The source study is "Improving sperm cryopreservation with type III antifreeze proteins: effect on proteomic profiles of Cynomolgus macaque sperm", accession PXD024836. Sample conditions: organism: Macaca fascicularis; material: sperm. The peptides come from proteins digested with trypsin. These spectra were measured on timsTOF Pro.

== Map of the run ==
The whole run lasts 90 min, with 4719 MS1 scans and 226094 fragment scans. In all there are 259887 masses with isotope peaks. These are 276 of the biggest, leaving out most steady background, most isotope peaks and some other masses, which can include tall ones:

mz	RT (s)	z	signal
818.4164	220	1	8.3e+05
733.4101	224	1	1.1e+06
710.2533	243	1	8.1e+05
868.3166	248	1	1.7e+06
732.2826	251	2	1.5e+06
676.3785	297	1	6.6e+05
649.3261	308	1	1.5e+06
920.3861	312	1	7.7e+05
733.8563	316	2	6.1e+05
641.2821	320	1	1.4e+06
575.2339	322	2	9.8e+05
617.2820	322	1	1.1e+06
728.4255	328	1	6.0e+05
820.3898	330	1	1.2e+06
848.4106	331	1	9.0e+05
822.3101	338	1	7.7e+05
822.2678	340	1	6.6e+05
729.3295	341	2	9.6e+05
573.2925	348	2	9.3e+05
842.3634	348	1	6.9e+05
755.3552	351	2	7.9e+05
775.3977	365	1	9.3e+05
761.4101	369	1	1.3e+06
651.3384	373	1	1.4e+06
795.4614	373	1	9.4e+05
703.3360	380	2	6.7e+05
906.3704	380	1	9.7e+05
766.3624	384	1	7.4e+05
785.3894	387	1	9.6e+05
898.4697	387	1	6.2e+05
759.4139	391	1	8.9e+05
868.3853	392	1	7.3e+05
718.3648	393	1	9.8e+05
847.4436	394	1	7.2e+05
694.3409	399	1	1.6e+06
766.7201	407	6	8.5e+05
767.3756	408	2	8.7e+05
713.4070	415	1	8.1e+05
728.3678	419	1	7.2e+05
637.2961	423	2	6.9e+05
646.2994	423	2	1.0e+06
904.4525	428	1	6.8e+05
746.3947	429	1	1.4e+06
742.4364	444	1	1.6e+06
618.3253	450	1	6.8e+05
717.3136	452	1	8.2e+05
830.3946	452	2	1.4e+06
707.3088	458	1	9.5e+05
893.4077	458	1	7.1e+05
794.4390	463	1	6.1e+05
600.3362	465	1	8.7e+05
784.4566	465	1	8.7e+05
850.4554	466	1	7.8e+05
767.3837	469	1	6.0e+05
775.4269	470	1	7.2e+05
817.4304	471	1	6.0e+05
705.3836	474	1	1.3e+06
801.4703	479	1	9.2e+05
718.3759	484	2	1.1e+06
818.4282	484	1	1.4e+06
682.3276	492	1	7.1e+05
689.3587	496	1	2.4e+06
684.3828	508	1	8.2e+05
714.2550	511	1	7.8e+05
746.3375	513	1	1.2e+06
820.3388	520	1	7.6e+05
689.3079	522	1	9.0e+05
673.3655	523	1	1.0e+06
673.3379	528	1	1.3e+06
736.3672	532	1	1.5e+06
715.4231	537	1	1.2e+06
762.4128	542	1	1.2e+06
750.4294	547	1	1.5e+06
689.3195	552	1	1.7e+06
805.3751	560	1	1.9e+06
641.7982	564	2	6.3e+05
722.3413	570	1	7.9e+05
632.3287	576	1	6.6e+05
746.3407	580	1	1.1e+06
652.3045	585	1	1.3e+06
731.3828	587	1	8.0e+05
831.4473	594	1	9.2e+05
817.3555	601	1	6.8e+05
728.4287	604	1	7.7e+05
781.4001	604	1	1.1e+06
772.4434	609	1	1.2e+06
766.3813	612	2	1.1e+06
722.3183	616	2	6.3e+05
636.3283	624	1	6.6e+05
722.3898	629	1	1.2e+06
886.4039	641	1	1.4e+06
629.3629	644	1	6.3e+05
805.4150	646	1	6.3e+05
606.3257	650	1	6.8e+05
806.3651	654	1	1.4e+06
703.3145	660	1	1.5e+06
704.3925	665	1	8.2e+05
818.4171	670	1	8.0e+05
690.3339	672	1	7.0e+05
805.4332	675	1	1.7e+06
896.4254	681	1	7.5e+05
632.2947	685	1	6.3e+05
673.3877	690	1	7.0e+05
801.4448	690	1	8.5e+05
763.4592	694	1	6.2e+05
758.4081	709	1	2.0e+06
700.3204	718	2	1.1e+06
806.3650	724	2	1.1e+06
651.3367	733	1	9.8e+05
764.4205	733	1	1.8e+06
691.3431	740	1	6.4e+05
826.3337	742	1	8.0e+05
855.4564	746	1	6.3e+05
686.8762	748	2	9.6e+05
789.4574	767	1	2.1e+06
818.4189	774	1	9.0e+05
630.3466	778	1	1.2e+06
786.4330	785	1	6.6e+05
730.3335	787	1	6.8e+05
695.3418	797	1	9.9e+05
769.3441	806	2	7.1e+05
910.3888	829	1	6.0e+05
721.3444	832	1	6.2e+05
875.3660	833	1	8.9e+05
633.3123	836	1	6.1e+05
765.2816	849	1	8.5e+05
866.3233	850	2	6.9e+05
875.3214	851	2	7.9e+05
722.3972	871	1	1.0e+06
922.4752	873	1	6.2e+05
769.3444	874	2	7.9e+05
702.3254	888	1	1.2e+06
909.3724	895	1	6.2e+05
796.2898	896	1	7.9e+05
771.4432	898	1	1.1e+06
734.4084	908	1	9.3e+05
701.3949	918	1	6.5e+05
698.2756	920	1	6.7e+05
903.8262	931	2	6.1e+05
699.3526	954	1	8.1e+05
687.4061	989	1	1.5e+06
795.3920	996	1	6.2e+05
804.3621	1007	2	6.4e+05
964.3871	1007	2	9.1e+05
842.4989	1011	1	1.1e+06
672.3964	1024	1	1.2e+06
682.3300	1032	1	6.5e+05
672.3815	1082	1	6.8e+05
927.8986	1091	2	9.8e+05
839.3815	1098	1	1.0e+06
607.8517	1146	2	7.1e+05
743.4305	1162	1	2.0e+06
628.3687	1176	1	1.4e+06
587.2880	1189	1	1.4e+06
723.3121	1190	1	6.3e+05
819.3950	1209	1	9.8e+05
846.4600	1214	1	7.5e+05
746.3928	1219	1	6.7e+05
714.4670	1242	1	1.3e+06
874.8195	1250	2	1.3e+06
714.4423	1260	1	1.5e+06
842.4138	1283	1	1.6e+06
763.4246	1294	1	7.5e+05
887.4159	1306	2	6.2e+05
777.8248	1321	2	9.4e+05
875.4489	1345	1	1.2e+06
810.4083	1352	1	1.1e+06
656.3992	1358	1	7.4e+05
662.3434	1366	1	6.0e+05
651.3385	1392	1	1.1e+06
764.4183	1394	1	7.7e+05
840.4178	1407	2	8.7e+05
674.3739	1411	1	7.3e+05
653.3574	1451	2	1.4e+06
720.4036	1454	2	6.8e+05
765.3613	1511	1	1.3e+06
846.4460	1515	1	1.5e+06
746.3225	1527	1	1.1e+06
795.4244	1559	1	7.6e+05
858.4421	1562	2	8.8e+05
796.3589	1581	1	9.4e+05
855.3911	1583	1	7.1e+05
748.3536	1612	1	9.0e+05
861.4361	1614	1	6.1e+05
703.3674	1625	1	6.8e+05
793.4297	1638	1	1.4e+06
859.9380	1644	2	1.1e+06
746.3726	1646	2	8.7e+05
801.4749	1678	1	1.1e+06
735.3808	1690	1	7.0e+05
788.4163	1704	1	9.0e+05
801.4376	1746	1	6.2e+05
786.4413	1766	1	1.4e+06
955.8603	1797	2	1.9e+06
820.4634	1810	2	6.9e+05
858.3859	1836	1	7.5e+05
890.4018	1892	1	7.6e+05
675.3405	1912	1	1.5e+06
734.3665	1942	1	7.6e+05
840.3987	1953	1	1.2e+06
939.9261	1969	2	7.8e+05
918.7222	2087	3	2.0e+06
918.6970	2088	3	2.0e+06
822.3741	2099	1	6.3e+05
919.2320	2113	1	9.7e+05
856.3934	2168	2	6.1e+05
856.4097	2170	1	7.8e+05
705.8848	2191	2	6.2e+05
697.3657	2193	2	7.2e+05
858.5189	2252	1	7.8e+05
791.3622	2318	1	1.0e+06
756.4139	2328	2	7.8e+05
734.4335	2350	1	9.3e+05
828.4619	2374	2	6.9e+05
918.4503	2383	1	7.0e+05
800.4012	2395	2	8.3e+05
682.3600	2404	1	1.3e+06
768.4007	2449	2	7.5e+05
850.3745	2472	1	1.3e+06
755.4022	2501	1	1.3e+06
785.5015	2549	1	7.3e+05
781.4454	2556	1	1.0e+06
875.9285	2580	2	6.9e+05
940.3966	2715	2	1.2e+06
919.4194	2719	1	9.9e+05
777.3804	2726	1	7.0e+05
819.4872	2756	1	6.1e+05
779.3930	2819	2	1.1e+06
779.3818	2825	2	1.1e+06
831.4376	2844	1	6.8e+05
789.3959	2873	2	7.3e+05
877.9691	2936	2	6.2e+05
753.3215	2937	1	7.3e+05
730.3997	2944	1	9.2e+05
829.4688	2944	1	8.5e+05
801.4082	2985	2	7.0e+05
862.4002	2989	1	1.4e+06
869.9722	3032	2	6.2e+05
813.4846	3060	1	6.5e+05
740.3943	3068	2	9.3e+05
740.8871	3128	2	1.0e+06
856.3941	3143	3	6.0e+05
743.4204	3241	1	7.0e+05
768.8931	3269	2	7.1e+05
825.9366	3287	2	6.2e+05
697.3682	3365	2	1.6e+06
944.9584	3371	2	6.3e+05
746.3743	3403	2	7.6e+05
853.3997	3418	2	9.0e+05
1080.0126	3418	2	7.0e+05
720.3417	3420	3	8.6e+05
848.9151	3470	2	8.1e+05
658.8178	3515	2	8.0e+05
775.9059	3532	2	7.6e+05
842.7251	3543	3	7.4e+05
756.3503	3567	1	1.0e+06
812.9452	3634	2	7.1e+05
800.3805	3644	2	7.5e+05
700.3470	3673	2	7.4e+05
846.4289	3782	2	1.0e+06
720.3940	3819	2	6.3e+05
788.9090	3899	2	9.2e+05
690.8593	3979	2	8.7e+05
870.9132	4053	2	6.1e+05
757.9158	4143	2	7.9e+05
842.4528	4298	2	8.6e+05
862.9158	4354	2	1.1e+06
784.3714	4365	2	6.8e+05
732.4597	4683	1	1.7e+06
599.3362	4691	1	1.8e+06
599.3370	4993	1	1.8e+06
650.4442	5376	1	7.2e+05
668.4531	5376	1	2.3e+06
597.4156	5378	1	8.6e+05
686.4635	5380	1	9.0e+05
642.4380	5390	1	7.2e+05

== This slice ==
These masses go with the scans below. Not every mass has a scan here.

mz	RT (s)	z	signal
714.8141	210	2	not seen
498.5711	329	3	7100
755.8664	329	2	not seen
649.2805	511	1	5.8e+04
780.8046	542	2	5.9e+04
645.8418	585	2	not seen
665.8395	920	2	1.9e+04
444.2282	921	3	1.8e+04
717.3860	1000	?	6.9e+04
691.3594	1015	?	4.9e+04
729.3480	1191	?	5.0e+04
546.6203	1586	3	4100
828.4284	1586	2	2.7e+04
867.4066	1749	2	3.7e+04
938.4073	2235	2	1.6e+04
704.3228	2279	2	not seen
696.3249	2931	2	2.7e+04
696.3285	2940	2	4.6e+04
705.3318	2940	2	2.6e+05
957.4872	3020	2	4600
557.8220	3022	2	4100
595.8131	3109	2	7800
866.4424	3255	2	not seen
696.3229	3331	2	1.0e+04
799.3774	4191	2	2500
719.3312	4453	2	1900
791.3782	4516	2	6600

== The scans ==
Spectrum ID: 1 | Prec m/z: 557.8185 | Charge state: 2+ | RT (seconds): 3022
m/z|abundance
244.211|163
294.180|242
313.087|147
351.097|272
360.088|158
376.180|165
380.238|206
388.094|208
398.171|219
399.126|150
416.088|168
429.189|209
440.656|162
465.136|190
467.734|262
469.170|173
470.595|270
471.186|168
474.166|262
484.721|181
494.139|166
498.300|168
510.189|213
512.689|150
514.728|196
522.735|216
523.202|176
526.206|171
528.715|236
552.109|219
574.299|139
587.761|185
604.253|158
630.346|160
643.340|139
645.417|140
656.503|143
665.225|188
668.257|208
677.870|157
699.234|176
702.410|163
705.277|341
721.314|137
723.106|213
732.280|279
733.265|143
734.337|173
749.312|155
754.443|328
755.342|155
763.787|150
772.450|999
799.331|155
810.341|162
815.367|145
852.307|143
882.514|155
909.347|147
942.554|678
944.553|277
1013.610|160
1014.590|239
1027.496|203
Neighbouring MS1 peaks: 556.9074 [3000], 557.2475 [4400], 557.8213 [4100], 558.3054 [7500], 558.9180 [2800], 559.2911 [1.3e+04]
Peak identities:
ion	m/z
y6	772.45
y8	942.55
y9	1013.61
y6-H2O	754.44
y9-H2O^2+	498.30
Top hit: TAGIEELILR
Assignment confidence: very likely, 90%

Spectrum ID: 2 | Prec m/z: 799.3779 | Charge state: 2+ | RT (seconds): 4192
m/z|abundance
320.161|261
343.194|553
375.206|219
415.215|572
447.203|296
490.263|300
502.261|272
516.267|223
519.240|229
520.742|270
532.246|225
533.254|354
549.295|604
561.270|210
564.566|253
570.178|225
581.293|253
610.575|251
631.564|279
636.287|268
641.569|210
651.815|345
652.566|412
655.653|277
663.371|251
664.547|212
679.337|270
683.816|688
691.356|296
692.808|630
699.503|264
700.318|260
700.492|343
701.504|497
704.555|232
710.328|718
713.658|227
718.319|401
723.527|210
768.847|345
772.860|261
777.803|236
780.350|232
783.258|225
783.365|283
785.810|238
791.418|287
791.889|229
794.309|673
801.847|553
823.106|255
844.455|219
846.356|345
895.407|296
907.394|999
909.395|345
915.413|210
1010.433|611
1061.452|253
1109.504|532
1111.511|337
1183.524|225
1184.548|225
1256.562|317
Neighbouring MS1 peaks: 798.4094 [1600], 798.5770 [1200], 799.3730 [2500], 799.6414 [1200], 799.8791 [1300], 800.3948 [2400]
Peak identities:
ion	m/z
y4	532.25
y6	794.31
y7	907.39
y9	1183.52
b4	415.22
b6	691.36
Top hit: SIVDYILM(+15.99)DPMER
Assignment confidence: very likely, 85%
Runners-up: something else [long shot, 15%]
Further peaks fit a co-eluting peptide: TIQFVDWC(+57.02)PTGFK, 2+, precursor 799.88. Ions: b3 343.19, b4 490.26, y5 549.30, y7 895.41, y8 1010.43, y9 1109.50, y10 1256.56

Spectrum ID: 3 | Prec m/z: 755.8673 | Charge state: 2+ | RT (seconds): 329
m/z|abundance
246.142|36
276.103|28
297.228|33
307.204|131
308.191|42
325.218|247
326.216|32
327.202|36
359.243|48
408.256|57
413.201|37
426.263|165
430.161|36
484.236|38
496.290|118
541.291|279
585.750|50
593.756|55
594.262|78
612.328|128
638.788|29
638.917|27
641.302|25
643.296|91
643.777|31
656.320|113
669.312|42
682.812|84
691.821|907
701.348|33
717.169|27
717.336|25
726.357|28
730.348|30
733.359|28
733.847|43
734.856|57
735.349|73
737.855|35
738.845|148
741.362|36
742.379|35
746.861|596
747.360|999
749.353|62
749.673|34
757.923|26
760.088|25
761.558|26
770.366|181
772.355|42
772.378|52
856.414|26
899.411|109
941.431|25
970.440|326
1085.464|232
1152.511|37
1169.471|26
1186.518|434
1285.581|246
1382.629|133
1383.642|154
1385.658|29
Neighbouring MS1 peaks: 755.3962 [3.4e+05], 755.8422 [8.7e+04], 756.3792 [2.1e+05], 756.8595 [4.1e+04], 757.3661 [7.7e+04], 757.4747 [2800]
Peak identities:
ion	m/z
y3	359.24
y4	496.29
y5	656.32
y6	770.37
y7	899.41
y8	970.44
y9	1085.46
y10	1186.52
y10^2+	593.76
y11	1285.58
y11^2+	643.30
y12	1382.63
y12^2+	691.82
b3	325.22
b4	426.26
b5	541.29
b6	612.33
b7	741.36
b10	1152.51
y10-NH3	1169.47
y12-H2O^2+	682.81
b3-H2O	307.20
b3-NH3	308.19
b4-H2O	408.26
a3	297.23
prec-H2O^2+	746.86
prec-NH3^2+	747.36
int PVTD	413.20
int PVTDA	484.24
y10^2+ iso1	594.26
y12 iso1	1383.64
Top hit: KPVTDAENC(+57.02)HLAR
Assignment confidence: near certain, 99%

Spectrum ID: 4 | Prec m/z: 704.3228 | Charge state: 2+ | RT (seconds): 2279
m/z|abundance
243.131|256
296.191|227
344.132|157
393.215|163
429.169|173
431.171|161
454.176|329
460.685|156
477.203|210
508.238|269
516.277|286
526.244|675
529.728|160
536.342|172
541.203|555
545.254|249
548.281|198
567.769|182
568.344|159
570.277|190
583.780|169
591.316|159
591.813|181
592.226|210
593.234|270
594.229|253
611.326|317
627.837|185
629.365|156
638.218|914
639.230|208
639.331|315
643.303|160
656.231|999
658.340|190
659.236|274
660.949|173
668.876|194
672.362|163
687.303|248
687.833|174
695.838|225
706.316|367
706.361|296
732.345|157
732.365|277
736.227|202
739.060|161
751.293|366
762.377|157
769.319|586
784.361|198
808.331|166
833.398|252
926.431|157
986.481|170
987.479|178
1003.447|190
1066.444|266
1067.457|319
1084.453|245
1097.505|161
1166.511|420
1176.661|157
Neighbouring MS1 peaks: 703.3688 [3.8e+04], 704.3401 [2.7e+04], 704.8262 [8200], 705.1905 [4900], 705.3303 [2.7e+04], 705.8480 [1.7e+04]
Peak identities:
ion	m/z
y3	454.18
y4	541.20
y5	656.23
y6	769.32
y9	1066.44
b2	243.13
b5	526.24
b6	639.33
y5-H2O	638.22
y6-H2O	751.29
b4-H2O	393.22
b5-H2O	508.24
y9 iso1	1067.46
Top hit: EIVS(-18.01)DLIDSC(+57.02)M(+15.99)K
Assignment confidence: long shot, 35%
Runners-up: E(-18.01)IVSDLIDSC(+57.02)M(+15.99)K [long shot, 25%]; EIVSD(-18.01)LIDSC(+57.02)M(+15.99)K [long shot, 20%]; something else [long shot, 20%]

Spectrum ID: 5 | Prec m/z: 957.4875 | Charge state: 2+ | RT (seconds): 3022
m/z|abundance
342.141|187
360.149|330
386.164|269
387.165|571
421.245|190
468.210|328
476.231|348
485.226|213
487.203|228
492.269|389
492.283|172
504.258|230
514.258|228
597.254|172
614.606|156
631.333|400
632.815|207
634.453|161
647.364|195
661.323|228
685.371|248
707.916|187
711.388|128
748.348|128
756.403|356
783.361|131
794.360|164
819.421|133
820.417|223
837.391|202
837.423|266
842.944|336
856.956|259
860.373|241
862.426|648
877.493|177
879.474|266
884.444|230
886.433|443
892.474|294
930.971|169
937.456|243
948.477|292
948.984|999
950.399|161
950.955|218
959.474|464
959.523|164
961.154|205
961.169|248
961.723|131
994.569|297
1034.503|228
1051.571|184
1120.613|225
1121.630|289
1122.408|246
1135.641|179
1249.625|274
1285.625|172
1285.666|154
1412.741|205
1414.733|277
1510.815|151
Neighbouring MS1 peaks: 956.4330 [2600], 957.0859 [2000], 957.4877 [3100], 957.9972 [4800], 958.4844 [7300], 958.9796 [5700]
Peak identities:
ion	m/z
y4	492.28
y7	879.47
y10	1120.61
y13	1510.82
y15^2+	856.96
b7	794.36
b12	1285.67
b16^2+	884.44
b4-H2O	386.16
b5-H2O	485.23
prec-H2O^2+	948.48
prec-NH3^2+	948.98
Top hit: NSTTVQYAGLLHHLTMK
Assignment confidence: toss-up, 50%
Runners-up: something else [toss-up, 50%]

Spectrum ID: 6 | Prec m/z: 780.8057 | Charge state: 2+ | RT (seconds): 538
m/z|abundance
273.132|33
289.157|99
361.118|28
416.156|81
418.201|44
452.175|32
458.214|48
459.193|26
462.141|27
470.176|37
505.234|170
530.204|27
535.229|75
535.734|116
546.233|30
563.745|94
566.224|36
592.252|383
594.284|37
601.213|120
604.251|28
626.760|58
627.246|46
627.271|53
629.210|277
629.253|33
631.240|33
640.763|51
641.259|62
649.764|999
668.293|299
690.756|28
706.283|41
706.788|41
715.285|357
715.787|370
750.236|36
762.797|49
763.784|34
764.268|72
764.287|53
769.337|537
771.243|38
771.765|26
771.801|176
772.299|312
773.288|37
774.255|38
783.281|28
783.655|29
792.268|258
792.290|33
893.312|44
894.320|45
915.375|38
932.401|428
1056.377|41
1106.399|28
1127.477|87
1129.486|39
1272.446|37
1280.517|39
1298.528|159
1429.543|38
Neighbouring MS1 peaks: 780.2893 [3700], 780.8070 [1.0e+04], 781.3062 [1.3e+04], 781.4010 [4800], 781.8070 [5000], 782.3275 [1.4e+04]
Peak identities:
ion	m/z
y2	289.16
y3	418.20
y4	505.23
y5	668.29
y6	769.34
y7	932.40
y8^2+	535.23
y9^2+	563.75
y10^2+	592.25
y11	1298.53
y11^2+	649.76
y12	1429.54
y12^2+	715.29
b6	629.21
b7	792.27
b8	893.31
b9	1056.38
b11	1272.45
y7-NH3	915.38
y11-H2O	1280.52
y11-H2O^2+	640.76
y11-NH3^2+	641.26
y12-H2O^2+	706.28
b7-H2O	774.26
a6	601.21
prec-H2O^2+	771.80
prec-NH3^2+	772.30
int GHYT	459.19
y12-H2O^2+ iso1	706.79
y12^2+ iso1	715.79
b8 iso1	894.32
Top hit: MMN(+0.98)GGHYTYSENR
Assignment confidence: near certain, 99%

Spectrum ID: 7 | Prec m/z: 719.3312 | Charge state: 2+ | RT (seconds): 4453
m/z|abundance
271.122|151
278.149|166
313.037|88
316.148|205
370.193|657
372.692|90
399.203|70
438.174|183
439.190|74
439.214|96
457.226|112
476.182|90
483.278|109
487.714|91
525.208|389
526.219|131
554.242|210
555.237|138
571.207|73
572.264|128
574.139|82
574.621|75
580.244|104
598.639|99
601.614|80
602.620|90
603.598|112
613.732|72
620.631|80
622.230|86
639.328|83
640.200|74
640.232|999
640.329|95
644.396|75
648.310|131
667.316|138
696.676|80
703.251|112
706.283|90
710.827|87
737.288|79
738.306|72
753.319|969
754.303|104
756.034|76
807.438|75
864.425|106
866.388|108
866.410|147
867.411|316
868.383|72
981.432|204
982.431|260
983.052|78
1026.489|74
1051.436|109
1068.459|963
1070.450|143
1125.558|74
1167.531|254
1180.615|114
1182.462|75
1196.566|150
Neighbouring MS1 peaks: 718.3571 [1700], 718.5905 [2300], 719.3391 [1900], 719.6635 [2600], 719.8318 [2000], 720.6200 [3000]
Peak identities:
ion	m/z
y2	278.15
y3	438.17
y4	525.21
y5	640.23
y6	753.32
y7	866.41
y8	981.43
y9	1068.46
y10	1167.53
b2	271.12
b3	370.19
b4	457.23
b5	572.26
y5-H2O	622.23
y9-NH3	1051.44
y9-NH3^2+	526.22
b4-H2O	439.21
b5-H2O	554.24
b6-H2O	667.32
prec-NH3^2+	710.83
int SDL	316.15
Top hit: (+27.99)-EIVSDLIDSC(+57.02)MK
Assignment confidence: very likely, 90%

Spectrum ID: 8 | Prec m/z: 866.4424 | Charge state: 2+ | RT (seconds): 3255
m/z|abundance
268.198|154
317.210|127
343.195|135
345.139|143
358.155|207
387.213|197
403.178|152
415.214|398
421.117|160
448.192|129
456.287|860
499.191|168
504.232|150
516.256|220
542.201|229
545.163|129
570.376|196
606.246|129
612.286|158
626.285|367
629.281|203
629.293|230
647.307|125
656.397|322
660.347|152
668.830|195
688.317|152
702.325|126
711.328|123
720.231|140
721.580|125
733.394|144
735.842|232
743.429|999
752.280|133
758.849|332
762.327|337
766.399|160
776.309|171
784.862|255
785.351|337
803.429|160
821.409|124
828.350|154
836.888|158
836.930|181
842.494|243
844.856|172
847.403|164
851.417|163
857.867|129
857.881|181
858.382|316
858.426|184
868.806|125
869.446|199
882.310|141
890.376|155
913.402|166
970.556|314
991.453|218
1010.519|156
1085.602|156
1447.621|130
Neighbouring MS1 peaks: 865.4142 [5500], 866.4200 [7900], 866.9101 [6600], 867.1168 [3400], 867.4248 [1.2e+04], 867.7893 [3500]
Peak identities:
ion	m/z
y4	456.29
y6	656.40
y7	743.43
y8	842.49
y9	970.56
y10	1085.60
y14^2+	766.40
b4	415.21
b5	516.26
b6	647.31
b7	762.33
b8	890.38
b6-H2O	629.29
Top hit: EATLTMDQVSSLPALR
Assignment confidence: near certain, 99%

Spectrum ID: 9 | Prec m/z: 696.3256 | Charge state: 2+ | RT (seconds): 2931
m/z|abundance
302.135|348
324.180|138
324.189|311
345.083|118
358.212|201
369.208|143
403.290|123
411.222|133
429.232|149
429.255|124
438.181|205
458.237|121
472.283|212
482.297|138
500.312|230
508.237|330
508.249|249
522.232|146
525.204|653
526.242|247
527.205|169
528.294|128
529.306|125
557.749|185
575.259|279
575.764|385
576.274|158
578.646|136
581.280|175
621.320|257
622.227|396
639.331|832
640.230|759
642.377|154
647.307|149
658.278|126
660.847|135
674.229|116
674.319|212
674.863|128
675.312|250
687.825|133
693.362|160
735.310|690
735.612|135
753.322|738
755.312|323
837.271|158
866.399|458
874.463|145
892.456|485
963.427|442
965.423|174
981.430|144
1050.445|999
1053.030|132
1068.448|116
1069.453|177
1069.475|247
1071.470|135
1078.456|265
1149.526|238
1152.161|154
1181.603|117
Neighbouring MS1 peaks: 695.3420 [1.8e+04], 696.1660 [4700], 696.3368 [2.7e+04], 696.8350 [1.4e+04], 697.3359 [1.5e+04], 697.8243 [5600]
Against scan 7, the neutral mass is about 46.01 Da lighter. Recurring here: scan 7's y3, y4, y5, y6 and y7. Shifted by that mass: scan 7's b5 to 526.24.
Peak identities:
ion	m/z
y3	438.18
y4	525.20
y5	640.23
y6	753.32
y7	866.40
y8	963.43
y9	1050.45
y10	1149.53
y10^2+	575.26
b4	429.23
b5	526.24
b6	639.33
y5-H2O	622.23
y6-H2O	735.31
b3-H2O	324.19
b4-H2O	411.22
b5-H2O	508.24
b6-H2O	621.32
prec-NH3^2+	687.83
y10^2+ iso1	575.76
Top hit: EIVSD(-18.01)LIDSC(+57.02)MK
Assignment confidence: likely, 75%
Runners-up: EIVS(-18.01)DLIDSC(+57.02)MK [long shot, 15%]

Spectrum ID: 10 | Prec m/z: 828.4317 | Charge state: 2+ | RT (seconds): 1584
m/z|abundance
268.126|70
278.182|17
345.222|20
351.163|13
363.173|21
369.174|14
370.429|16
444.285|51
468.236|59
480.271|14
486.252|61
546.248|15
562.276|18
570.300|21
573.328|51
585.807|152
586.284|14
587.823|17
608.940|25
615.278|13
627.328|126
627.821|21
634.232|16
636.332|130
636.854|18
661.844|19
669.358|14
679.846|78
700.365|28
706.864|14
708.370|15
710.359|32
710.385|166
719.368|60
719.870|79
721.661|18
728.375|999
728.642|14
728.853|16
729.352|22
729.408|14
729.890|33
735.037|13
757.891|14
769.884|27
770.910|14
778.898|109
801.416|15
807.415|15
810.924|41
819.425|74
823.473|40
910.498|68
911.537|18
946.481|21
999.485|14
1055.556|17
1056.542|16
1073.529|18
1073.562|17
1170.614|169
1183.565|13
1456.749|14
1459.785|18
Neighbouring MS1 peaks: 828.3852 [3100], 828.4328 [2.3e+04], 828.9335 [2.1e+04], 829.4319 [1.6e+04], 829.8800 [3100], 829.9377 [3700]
Peak identities:
ion	m/z
y3	345.22
y4	444.29
y5	573.33
y6	710.39
y7	823.47
y8	910.50
y9	1073.56
y10	1170.61
y10^2+	585.81
y11^2+	636.33
y12^2+	679.85
y13^2+	728.38
y14^2+	778.90
b5	486.25
b9	946.48
y9-H2O	1055.56
y9-NH3	1056.54
y11-H2O^2+	627.33
y11-NH3^2+	627.82
y13-H2O^2+	719.37
y13-NH3^2+	719.87
y14-H2O^2+	769.88
b5-H2O	468.24
prec-H2O^2+	819.43
int PSTPY	546.25
Top hit: VTPSTPYSLHEVAVR
Assignment confidence: near certain, 99%

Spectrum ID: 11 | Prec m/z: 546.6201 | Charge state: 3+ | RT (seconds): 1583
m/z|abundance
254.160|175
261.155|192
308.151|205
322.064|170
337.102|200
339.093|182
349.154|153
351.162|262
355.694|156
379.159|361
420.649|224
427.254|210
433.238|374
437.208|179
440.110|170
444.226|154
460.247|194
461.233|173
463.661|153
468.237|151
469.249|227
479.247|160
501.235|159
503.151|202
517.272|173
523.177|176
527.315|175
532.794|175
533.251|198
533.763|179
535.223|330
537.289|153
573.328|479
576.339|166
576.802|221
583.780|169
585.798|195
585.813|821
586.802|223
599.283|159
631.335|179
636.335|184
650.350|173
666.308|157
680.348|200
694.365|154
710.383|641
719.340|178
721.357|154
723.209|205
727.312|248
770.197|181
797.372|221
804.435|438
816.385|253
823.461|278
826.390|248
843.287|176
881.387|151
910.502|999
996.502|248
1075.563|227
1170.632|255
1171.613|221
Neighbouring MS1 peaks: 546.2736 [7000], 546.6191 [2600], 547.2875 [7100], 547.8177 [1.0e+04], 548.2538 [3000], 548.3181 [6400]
Peak identities:
ion	m/z
y5	573.33
y6	710.38
y6^2+	355.69
y7	823.46
y8	910.50
y9^2+	537.29
y10	1170.63
y10^2+	585.81
y11^2+	636.34
b5	468.24
y4-NH3	427.25
y10-H2O^2+	576.80
b8-H2O	797.37
int HEVA	437.21
int PYSL	461.23
Top hit: VT(-18.01)PSTPYSLHEVAVR
Assignment confidence: long shot, 20%
Runners-up: VTPS(-18.01)TPYSLHEVAVR [long shot, 15%]; something else [likely, 65%]

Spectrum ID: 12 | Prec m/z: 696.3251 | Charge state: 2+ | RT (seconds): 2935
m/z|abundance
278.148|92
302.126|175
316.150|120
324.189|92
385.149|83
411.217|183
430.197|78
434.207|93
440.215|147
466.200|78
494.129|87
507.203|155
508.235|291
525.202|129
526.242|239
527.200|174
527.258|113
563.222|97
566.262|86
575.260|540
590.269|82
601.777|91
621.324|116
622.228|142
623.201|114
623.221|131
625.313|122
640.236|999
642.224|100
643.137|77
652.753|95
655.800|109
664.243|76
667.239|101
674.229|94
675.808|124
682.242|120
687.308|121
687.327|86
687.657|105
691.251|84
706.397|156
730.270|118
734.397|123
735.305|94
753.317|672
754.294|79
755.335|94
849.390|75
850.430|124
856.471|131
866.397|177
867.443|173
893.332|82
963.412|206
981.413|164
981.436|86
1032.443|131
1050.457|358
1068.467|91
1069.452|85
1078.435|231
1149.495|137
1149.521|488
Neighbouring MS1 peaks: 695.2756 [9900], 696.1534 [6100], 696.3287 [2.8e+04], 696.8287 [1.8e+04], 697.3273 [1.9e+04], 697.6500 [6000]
Peak identities: nothing assigned
Top hit: unassigned

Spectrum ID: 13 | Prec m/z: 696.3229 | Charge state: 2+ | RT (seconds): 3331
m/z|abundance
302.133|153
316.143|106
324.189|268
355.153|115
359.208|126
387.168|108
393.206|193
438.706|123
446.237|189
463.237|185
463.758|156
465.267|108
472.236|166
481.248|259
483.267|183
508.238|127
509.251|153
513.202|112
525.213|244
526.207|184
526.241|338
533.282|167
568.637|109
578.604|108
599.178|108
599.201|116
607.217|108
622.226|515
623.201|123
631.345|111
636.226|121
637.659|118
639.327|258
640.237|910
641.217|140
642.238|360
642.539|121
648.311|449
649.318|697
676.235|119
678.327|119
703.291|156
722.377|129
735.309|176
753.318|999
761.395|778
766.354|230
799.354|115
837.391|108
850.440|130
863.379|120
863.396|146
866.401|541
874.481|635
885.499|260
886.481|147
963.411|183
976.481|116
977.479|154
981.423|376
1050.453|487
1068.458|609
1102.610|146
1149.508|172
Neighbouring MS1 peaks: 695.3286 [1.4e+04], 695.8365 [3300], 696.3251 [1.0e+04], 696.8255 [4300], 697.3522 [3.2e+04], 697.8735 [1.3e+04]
Relative to scan 7, the neutral mass is about 46.02 Da lighter. Recurring here: that scan's y4, y5, y6, y7, y8 and y9. Shifted by that mass: scan 7's b5 to 526.24.
Peak identities:
ion	m/z
y4	525.21
y5	640.24
y6	753.32
y7	866.40
y8	981.42
y9	1068.46
b3	324.19
b5	526.24
b6	639.33
y5-H2O	622.23
y5-NH3	623.20
y6-H2O	735.31
y8-H2O	963.41
y9-H2O	1050.45
y10-H2O	1149.51
b4-H2O	393.21
b5-H2O	508.24
int VSD	302.13
Top hit: (-18.01)-EIVSDLIDSC(+57.02)MK
Assignment confidence: likely, 70%
Runners-up: something else [long shot, 30%]

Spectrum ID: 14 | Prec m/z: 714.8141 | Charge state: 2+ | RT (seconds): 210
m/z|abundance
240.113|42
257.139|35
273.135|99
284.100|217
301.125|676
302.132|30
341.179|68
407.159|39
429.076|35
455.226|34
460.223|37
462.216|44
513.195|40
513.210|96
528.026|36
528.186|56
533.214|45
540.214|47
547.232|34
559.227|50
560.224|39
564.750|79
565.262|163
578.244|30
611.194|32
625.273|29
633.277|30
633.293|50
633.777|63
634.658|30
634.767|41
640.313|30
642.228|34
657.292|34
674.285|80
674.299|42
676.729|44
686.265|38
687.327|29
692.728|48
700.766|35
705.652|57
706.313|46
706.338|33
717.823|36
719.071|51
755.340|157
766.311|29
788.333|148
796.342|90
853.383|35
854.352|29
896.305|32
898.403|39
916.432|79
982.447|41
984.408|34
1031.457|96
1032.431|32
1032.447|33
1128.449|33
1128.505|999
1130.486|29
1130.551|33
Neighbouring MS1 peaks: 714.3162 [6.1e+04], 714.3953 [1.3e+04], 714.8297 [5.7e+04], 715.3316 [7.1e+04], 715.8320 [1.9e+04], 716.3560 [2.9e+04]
Peak identities:
ion	m/z
y4	462.22
y6	674.30
y7	788.33
y8	916.43
y9	1031.46
y10	1128.51
y10^2+	564.75
y11^2+	633.29
b2	301.13
b4	513.21
b6	755.34
y5-H2O	559.23
y5-NH3	560.22
y8-H2O	898.40
b9-NH3^2+	540.21
a2	273.14
prec-NH3^2+	706.31
int PDK	341.18
int PDEGE	528.19
Top hit: YHPDKNPDEGEK
Assignment confidence: near certain, 99%

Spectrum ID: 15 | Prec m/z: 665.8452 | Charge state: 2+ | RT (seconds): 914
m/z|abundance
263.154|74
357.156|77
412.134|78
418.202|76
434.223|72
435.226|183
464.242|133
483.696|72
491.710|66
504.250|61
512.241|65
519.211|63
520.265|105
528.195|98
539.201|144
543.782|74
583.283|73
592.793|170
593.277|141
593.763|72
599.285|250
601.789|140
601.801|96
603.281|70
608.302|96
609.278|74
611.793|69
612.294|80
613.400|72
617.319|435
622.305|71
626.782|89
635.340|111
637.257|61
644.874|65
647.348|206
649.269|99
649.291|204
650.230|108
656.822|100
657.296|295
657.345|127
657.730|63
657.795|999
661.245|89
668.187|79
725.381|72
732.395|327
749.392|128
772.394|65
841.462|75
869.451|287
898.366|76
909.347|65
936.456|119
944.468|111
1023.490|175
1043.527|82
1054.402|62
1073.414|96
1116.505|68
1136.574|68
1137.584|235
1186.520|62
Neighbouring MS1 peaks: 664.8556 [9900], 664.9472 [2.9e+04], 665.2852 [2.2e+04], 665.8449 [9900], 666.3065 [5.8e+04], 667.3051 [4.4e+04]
Peak identities:
ion	m/z
y4	599.29
y7	936.46
y8	1023.49
y8^2+	512.24
y9	1136.57
y10^2+	617.32
b7	732.40
b8	869.45
b8^2+	435.23
b10^2+	592.79
y10-H2O^2+	608.30
b5-H2O	464.24
a8	841.46
int PLSSLH	635.34
Top hit: PPLSSLHHWEK
Assignment confidence: near certain, 99%

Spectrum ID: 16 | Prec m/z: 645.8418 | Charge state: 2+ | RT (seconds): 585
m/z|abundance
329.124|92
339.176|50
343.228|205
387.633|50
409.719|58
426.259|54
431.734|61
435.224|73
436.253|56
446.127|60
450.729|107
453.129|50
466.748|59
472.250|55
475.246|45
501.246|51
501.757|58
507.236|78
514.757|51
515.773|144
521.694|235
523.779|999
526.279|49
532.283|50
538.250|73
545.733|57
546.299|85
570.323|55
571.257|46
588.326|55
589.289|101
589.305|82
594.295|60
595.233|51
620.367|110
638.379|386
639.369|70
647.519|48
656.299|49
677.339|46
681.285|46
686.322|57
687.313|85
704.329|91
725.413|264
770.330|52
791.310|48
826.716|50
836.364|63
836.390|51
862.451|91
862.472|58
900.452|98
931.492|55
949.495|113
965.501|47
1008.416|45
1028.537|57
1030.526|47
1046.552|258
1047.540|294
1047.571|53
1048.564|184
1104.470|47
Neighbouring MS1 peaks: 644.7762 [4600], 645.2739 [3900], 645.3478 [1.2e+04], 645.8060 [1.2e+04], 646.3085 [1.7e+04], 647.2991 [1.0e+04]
Peak identities:
ion	m/z
y3	343.23
y6	638.38
y7	725.41
y8	862.47
y8^2+	431.73
y9	949.50
y9^2+	475.25
y10	1046.55
y10^2+	523.78
y11^2+	589.31
y4-H2O	426.26
y6-H2O	620.37
y9-H2O	931.49
y9-NH3^2+	466.75
y10-H2O	1028.54
Top hit: LMPSHSPPTPVK
Assignment confidence: near certain, 99%

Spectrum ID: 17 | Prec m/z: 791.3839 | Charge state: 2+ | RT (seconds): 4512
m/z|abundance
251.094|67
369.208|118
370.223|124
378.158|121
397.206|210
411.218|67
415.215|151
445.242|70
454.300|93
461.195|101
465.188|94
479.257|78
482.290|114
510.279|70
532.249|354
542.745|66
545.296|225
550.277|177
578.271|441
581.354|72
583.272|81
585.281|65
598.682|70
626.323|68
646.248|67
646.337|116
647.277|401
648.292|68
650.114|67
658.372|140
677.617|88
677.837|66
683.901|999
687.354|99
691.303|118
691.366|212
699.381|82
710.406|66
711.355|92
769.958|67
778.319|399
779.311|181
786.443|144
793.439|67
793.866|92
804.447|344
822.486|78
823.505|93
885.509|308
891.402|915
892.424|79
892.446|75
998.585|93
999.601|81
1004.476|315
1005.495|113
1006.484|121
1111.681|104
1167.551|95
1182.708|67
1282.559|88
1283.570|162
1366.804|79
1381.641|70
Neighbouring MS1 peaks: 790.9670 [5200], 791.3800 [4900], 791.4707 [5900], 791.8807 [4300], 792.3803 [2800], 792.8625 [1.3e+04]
Compared with scan 2, the neutral mass is about 15.99 Da lighter. Shared peaks include scan 2's b4, b6 and y4. Moved by the same mass: that scan's y6 to 778.32, y7 to 891.40, y9 to 1167.55.
Peak identities:
ion	m/z
y4	532.25
y5	647.28
y6	778.32
y7	891.40
y8	1004.48
y9	1167.55
y10	1282.56
y11	1381.64
b4	415.22
b5	578.27
b6	691.37
b7	804.45
b4-H2O	397.21
b7-H2O	786.44
Top hit: SIVDYILMDPMER
Assignment confidence: near certain, 99%
Further peaks fit a co-eluting peptide: TIPSALLVQLIQER, 2+, precursor 790.96. Ions: y7 885.51, y9 1111.68, y10 1182.71, y12 1366.80

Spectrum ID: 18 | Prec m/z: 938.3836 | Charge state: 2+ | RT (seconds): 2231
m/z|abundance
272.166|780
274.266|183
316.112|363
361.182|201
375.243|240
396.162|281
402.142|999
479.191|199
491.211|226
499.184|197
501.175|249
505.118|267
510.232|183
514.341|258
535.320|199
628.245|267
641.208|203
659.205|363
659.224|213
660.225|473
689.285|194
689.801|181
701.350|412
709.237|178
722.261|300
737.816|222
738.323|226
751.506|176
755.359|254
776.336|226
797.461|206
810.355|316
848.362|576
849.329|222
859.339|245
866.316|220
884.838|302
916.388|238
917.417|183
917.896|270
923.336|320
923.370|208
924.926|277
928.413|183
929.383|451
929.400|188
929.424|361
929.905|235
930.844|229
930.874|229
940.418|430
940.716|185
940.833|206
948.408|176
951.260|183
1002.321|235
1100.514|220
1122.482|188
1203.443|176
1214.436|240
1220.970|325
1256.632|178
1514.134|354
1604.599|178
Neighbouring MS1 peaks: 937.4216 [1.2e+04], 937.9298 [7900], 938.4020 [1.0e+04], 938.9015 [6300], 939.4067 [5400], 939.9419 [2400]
Peak identities:
ion	m/z
y2	272.17
y6	701.35
y8	948.41
y12^2+	689.29
y13^2+	737.82
b4	402.14
b5	499.18
b6	659.22
b15	1604.60
b6-H2O	641.21
prec-H2O^2+	929.38
y13^2+ iso1	738.32
Top hit: PC(+57.02)GSPC(+57.02)PATC(+57.02)SSLNDPR
Assignment confidence: very likely, 85%
Runners-up: something else [long shot, 15%]

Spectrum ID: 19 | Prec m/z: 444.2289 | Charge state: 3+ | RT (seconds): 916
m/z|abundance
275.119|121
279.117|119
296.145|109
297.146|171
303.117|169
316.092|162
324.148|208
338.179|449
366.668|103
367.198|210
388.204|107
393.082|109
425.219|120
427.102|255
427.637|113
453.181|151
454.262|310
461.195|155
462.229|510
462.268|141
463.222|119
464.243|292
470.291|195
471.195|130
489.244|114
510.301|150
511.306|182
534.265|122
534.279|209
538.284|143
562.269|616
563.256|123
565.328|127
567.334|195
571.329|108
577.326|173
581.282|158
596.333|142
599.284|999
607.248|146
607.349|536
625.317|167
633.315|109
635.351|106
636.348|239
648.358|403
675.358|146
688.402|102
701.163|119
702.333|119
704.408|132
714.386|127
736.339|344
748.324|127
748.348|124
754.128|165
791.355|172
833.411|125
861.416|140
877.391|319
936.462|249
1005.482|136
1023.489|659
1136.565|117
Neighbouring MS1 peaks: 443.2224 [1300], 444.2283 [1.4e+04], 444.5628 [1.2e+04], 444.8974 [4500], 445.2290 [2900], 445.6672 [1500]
Same neutral mass as scan 15, at another charge and at about the same time. Shared peaks include that scan's y4, y7, y8 and y9.
Peak identities:
ion	m/z
y3	462.23
y4	599.28
y5	736.34
y6^2+	425.22
y7	936.46
y8	1023.49
y9	1136.57
y4-H2O	581.28
y8-H2O	1005.48
b5-H2O	464.24
b6-H2O	577.33
b7-H2O	714.39
int SLH	338.18
int LHH	388.20
int HWE	453.18
Top hit: PPLSSLHHWEK
Assignment confidence: near certain, 99%

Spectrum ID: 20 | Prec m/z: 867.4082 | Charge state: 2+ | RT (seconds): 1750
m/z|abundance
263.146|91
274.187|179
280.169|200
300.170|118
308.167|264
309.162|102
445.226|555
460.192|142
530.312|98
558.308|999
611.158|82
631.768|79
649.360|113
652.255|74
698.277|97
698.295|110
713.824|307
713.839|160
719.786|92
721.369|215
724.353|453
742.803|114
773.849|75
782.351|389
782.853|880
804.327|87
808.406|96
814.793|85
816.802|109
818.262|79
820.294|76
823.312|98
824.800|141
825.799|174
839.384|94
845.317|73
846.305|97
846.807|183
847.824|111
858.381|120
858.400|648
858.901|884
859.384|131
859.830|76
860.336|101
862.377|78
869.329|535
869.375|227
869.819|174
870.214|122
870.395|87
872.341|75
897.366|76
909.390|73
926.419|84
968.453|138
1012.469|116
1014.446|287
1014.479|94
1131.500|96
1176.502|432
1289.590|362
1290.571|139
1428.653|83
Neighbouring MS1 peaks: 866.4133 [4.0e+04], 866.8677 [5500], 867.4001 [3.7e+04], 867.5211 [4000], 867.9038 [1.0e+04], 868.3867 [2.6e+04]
Peak identities:
ion	m/z
y2	274.19
y6	724.35
y7	839.38
y8	926.42
y10	1176.50
y11	1289.59
y12^2+	713.84
y13^2+	782.35
b3	308.17
b4	445.23
b5	558.31
b6	721.37
b7	808.41
y8-NH3	909.39
y13-NH3^2+	773.85
a3	280.17
a5	530.31
prec-H2O^2+	858.40
prec-NH3^2+	858.90
Top hit: LGHHIYSSDSSFEVR
Assignment confidence: near certain, 99%

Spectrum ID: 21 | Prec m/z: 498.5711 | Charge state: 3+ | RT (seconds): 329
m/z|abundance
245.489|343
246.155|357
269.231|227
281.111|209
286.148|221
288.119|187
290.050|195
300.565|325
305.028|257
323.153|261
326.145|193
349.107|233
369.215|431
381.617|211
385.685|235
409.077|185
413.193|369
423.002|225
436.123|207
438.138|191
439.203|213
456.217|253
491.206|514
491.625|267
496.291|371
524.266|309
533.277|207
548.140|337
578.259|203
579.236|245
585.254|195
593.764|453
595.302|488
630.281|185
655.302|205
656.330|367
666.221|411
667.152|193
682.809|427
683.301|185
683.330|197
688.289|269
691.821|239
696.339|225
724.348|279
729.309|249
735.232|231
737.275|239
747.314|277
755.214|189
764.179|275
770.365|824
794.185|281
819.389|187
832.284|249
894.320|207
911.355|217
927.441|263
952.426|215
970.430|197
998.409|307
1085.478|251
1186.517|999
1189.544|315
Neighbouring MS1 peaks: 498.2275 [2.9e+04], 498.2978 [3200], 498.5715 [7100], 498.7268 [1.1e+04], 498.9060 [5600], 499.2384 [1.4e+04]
Peak identities: nothing assigned
Top hit: unknown

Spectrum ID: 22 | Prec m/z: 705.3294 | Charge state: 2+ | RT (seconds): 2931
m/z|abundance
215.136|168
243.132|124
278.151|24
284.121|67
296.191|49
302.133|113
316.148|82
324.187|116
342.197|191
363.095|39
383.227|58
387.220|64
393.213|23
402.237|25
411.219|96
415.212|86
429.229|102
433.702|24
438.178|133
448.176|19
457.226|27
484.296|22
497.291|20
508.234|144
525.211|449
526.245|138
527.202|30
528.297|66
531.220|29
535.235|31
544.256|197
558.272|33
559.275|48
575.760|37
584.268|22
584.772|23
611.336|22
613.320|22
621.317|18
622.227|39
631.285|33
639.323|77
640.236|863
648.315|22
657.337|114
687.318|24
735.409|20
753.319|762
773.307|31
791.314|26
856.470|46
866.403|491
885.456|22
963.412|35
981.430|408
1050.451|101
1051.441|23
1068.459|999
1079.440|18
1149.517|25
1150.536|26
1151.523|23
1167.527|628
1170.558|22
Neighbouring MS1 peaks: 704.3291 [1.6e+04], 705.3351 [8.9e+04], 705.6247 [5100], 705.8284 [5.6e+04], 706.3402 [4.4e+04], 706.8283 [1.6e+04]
Relative to scan 7, this peptide measures about 28.00 Da lighter. Shared peaks include scan 7's y3, y4, y5, y6, y7, y8, y9 and y10. Moved by the same mass: that scan's b3 to 342.20, b4 to 429.23, b5 to 544.26.
Peak identities:
ion	m/z
y2	278.15
y3	438.18
y4	525.21
y5	640.24
y6	753.32
y7	866.40
y7^2+	433.70
y8	981.43
y9	1068.46
y10	1167.53
y10^2+	584.27
b2	243.13
b3	342.20
b4	429.23
b5	544.26
b6	657.34
y5-H2O	622.23
y8-H2O	963.41
y9-H2O	1050.45
y9-NH3	1051.44
y10-H2O	1149.52
b3-H2O	324.19
b4-H2O	411.22
b5-H2O	526.25
b6-H2O	639.32
a2	215.14
int VSD-H2O	284.12
int VSD	302.13
int SDL	316.15
int DSC(+57.02)	363.10
int IVSD	415.21
int DLID	457.23
y10^2+ iso1	584.77
Top hit: EIVSDLIDSC(+57.02)MK
Assignment confidence: near certain, 99%

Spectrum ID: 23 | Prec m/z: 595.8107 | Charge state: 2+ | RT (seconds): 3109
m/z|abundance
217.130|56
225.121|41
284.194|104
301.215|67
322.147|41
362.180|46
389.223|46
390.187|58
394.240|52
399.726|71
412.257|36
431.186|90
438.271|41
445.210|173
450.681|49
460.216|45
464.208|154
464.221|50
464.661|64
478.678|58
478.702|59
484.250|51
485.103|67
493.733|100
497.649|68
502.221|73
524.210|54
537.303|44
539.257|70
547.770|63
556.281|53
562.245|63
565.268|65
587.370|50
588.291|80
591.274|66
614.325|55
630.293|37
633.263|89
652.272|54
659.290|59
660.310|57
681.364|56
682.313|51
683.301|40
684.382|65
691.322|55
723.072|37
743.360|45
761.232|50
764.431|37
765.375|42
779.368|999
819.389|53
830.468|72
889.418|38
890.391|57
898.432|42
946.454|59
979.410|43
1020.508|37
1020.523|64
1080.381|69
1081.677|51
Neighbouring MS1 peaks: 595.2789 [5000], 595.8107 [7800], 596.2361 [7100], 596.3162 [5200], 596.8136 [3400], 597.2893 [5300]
Peak identities:
ion	m/z
y4	464.22
y6	682.31
y7	779.37
y7^2+	390.19
y9	1020.52
b3	284.19
b4	412.26
y8-H2O	889.42
y8-NH3	890.39
y8-H2O^2+	445.21
b4-H2O	394.24
int PFAD	431.19
int PFADA	502.22
int PFADAM	633.26
Top hit: GLLQPFADAMK
Assignment confidence: near certain, 99%

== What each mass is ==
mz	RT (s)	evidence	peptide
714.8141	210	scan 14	YHPDKNPDEGEK
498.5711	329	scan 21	not assigned
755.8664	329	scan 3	KPVTDAENC(+57.02)HLAR
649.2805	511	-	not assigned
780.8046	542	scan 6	MMN(+0.98)GGHYTYSENR
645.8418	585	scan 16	LMPSHSPPTPVK
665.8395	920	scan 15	PPLSSLHHWEK
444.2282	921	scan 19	PPLSSLHHWEK
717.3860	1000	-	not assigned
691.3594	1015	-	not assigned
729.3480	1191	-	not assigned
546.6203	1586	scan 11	VT(-18.01)PSTPYSLHEVAVR (only a guess)
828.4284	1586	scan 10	VTPSTPYSLHEVAVR
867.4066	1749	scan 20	LGHHIYSSDSSFEVR
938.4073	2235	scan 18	PC(+57.02)GSPC(+57.02)PATC(+57.02)SSLNDPR
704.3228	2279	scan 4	EIVS(-18.01)DLIDSC(+57.02)M(+15.99)K (site uncertain)
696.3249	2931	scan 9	EIVSD(-18.01)LIDSC(+57.02)MK (site uncertain)
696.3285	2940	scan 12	not assigned
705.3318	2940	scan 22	EIVSDLIDSC(+57.02)MK
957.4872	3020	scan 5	NSTTVQYAGLLHHLTMK (only a guess)
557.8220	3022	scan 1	TAGIEELILR
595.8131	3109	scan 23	GLLQPFADAMK
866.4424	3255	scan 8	EATLTMDQVSSLPALR
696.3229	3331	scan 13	(-18.01)-EIVSDLIDSC(+57.02)MK (uncertain)
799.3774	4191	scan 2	SIVDYILM(+15.99)DPMER
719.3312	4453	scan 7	(+27.99)-EIVSDLIDSC(+57.02)MK
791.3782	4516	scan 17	SIVDYILMDPMER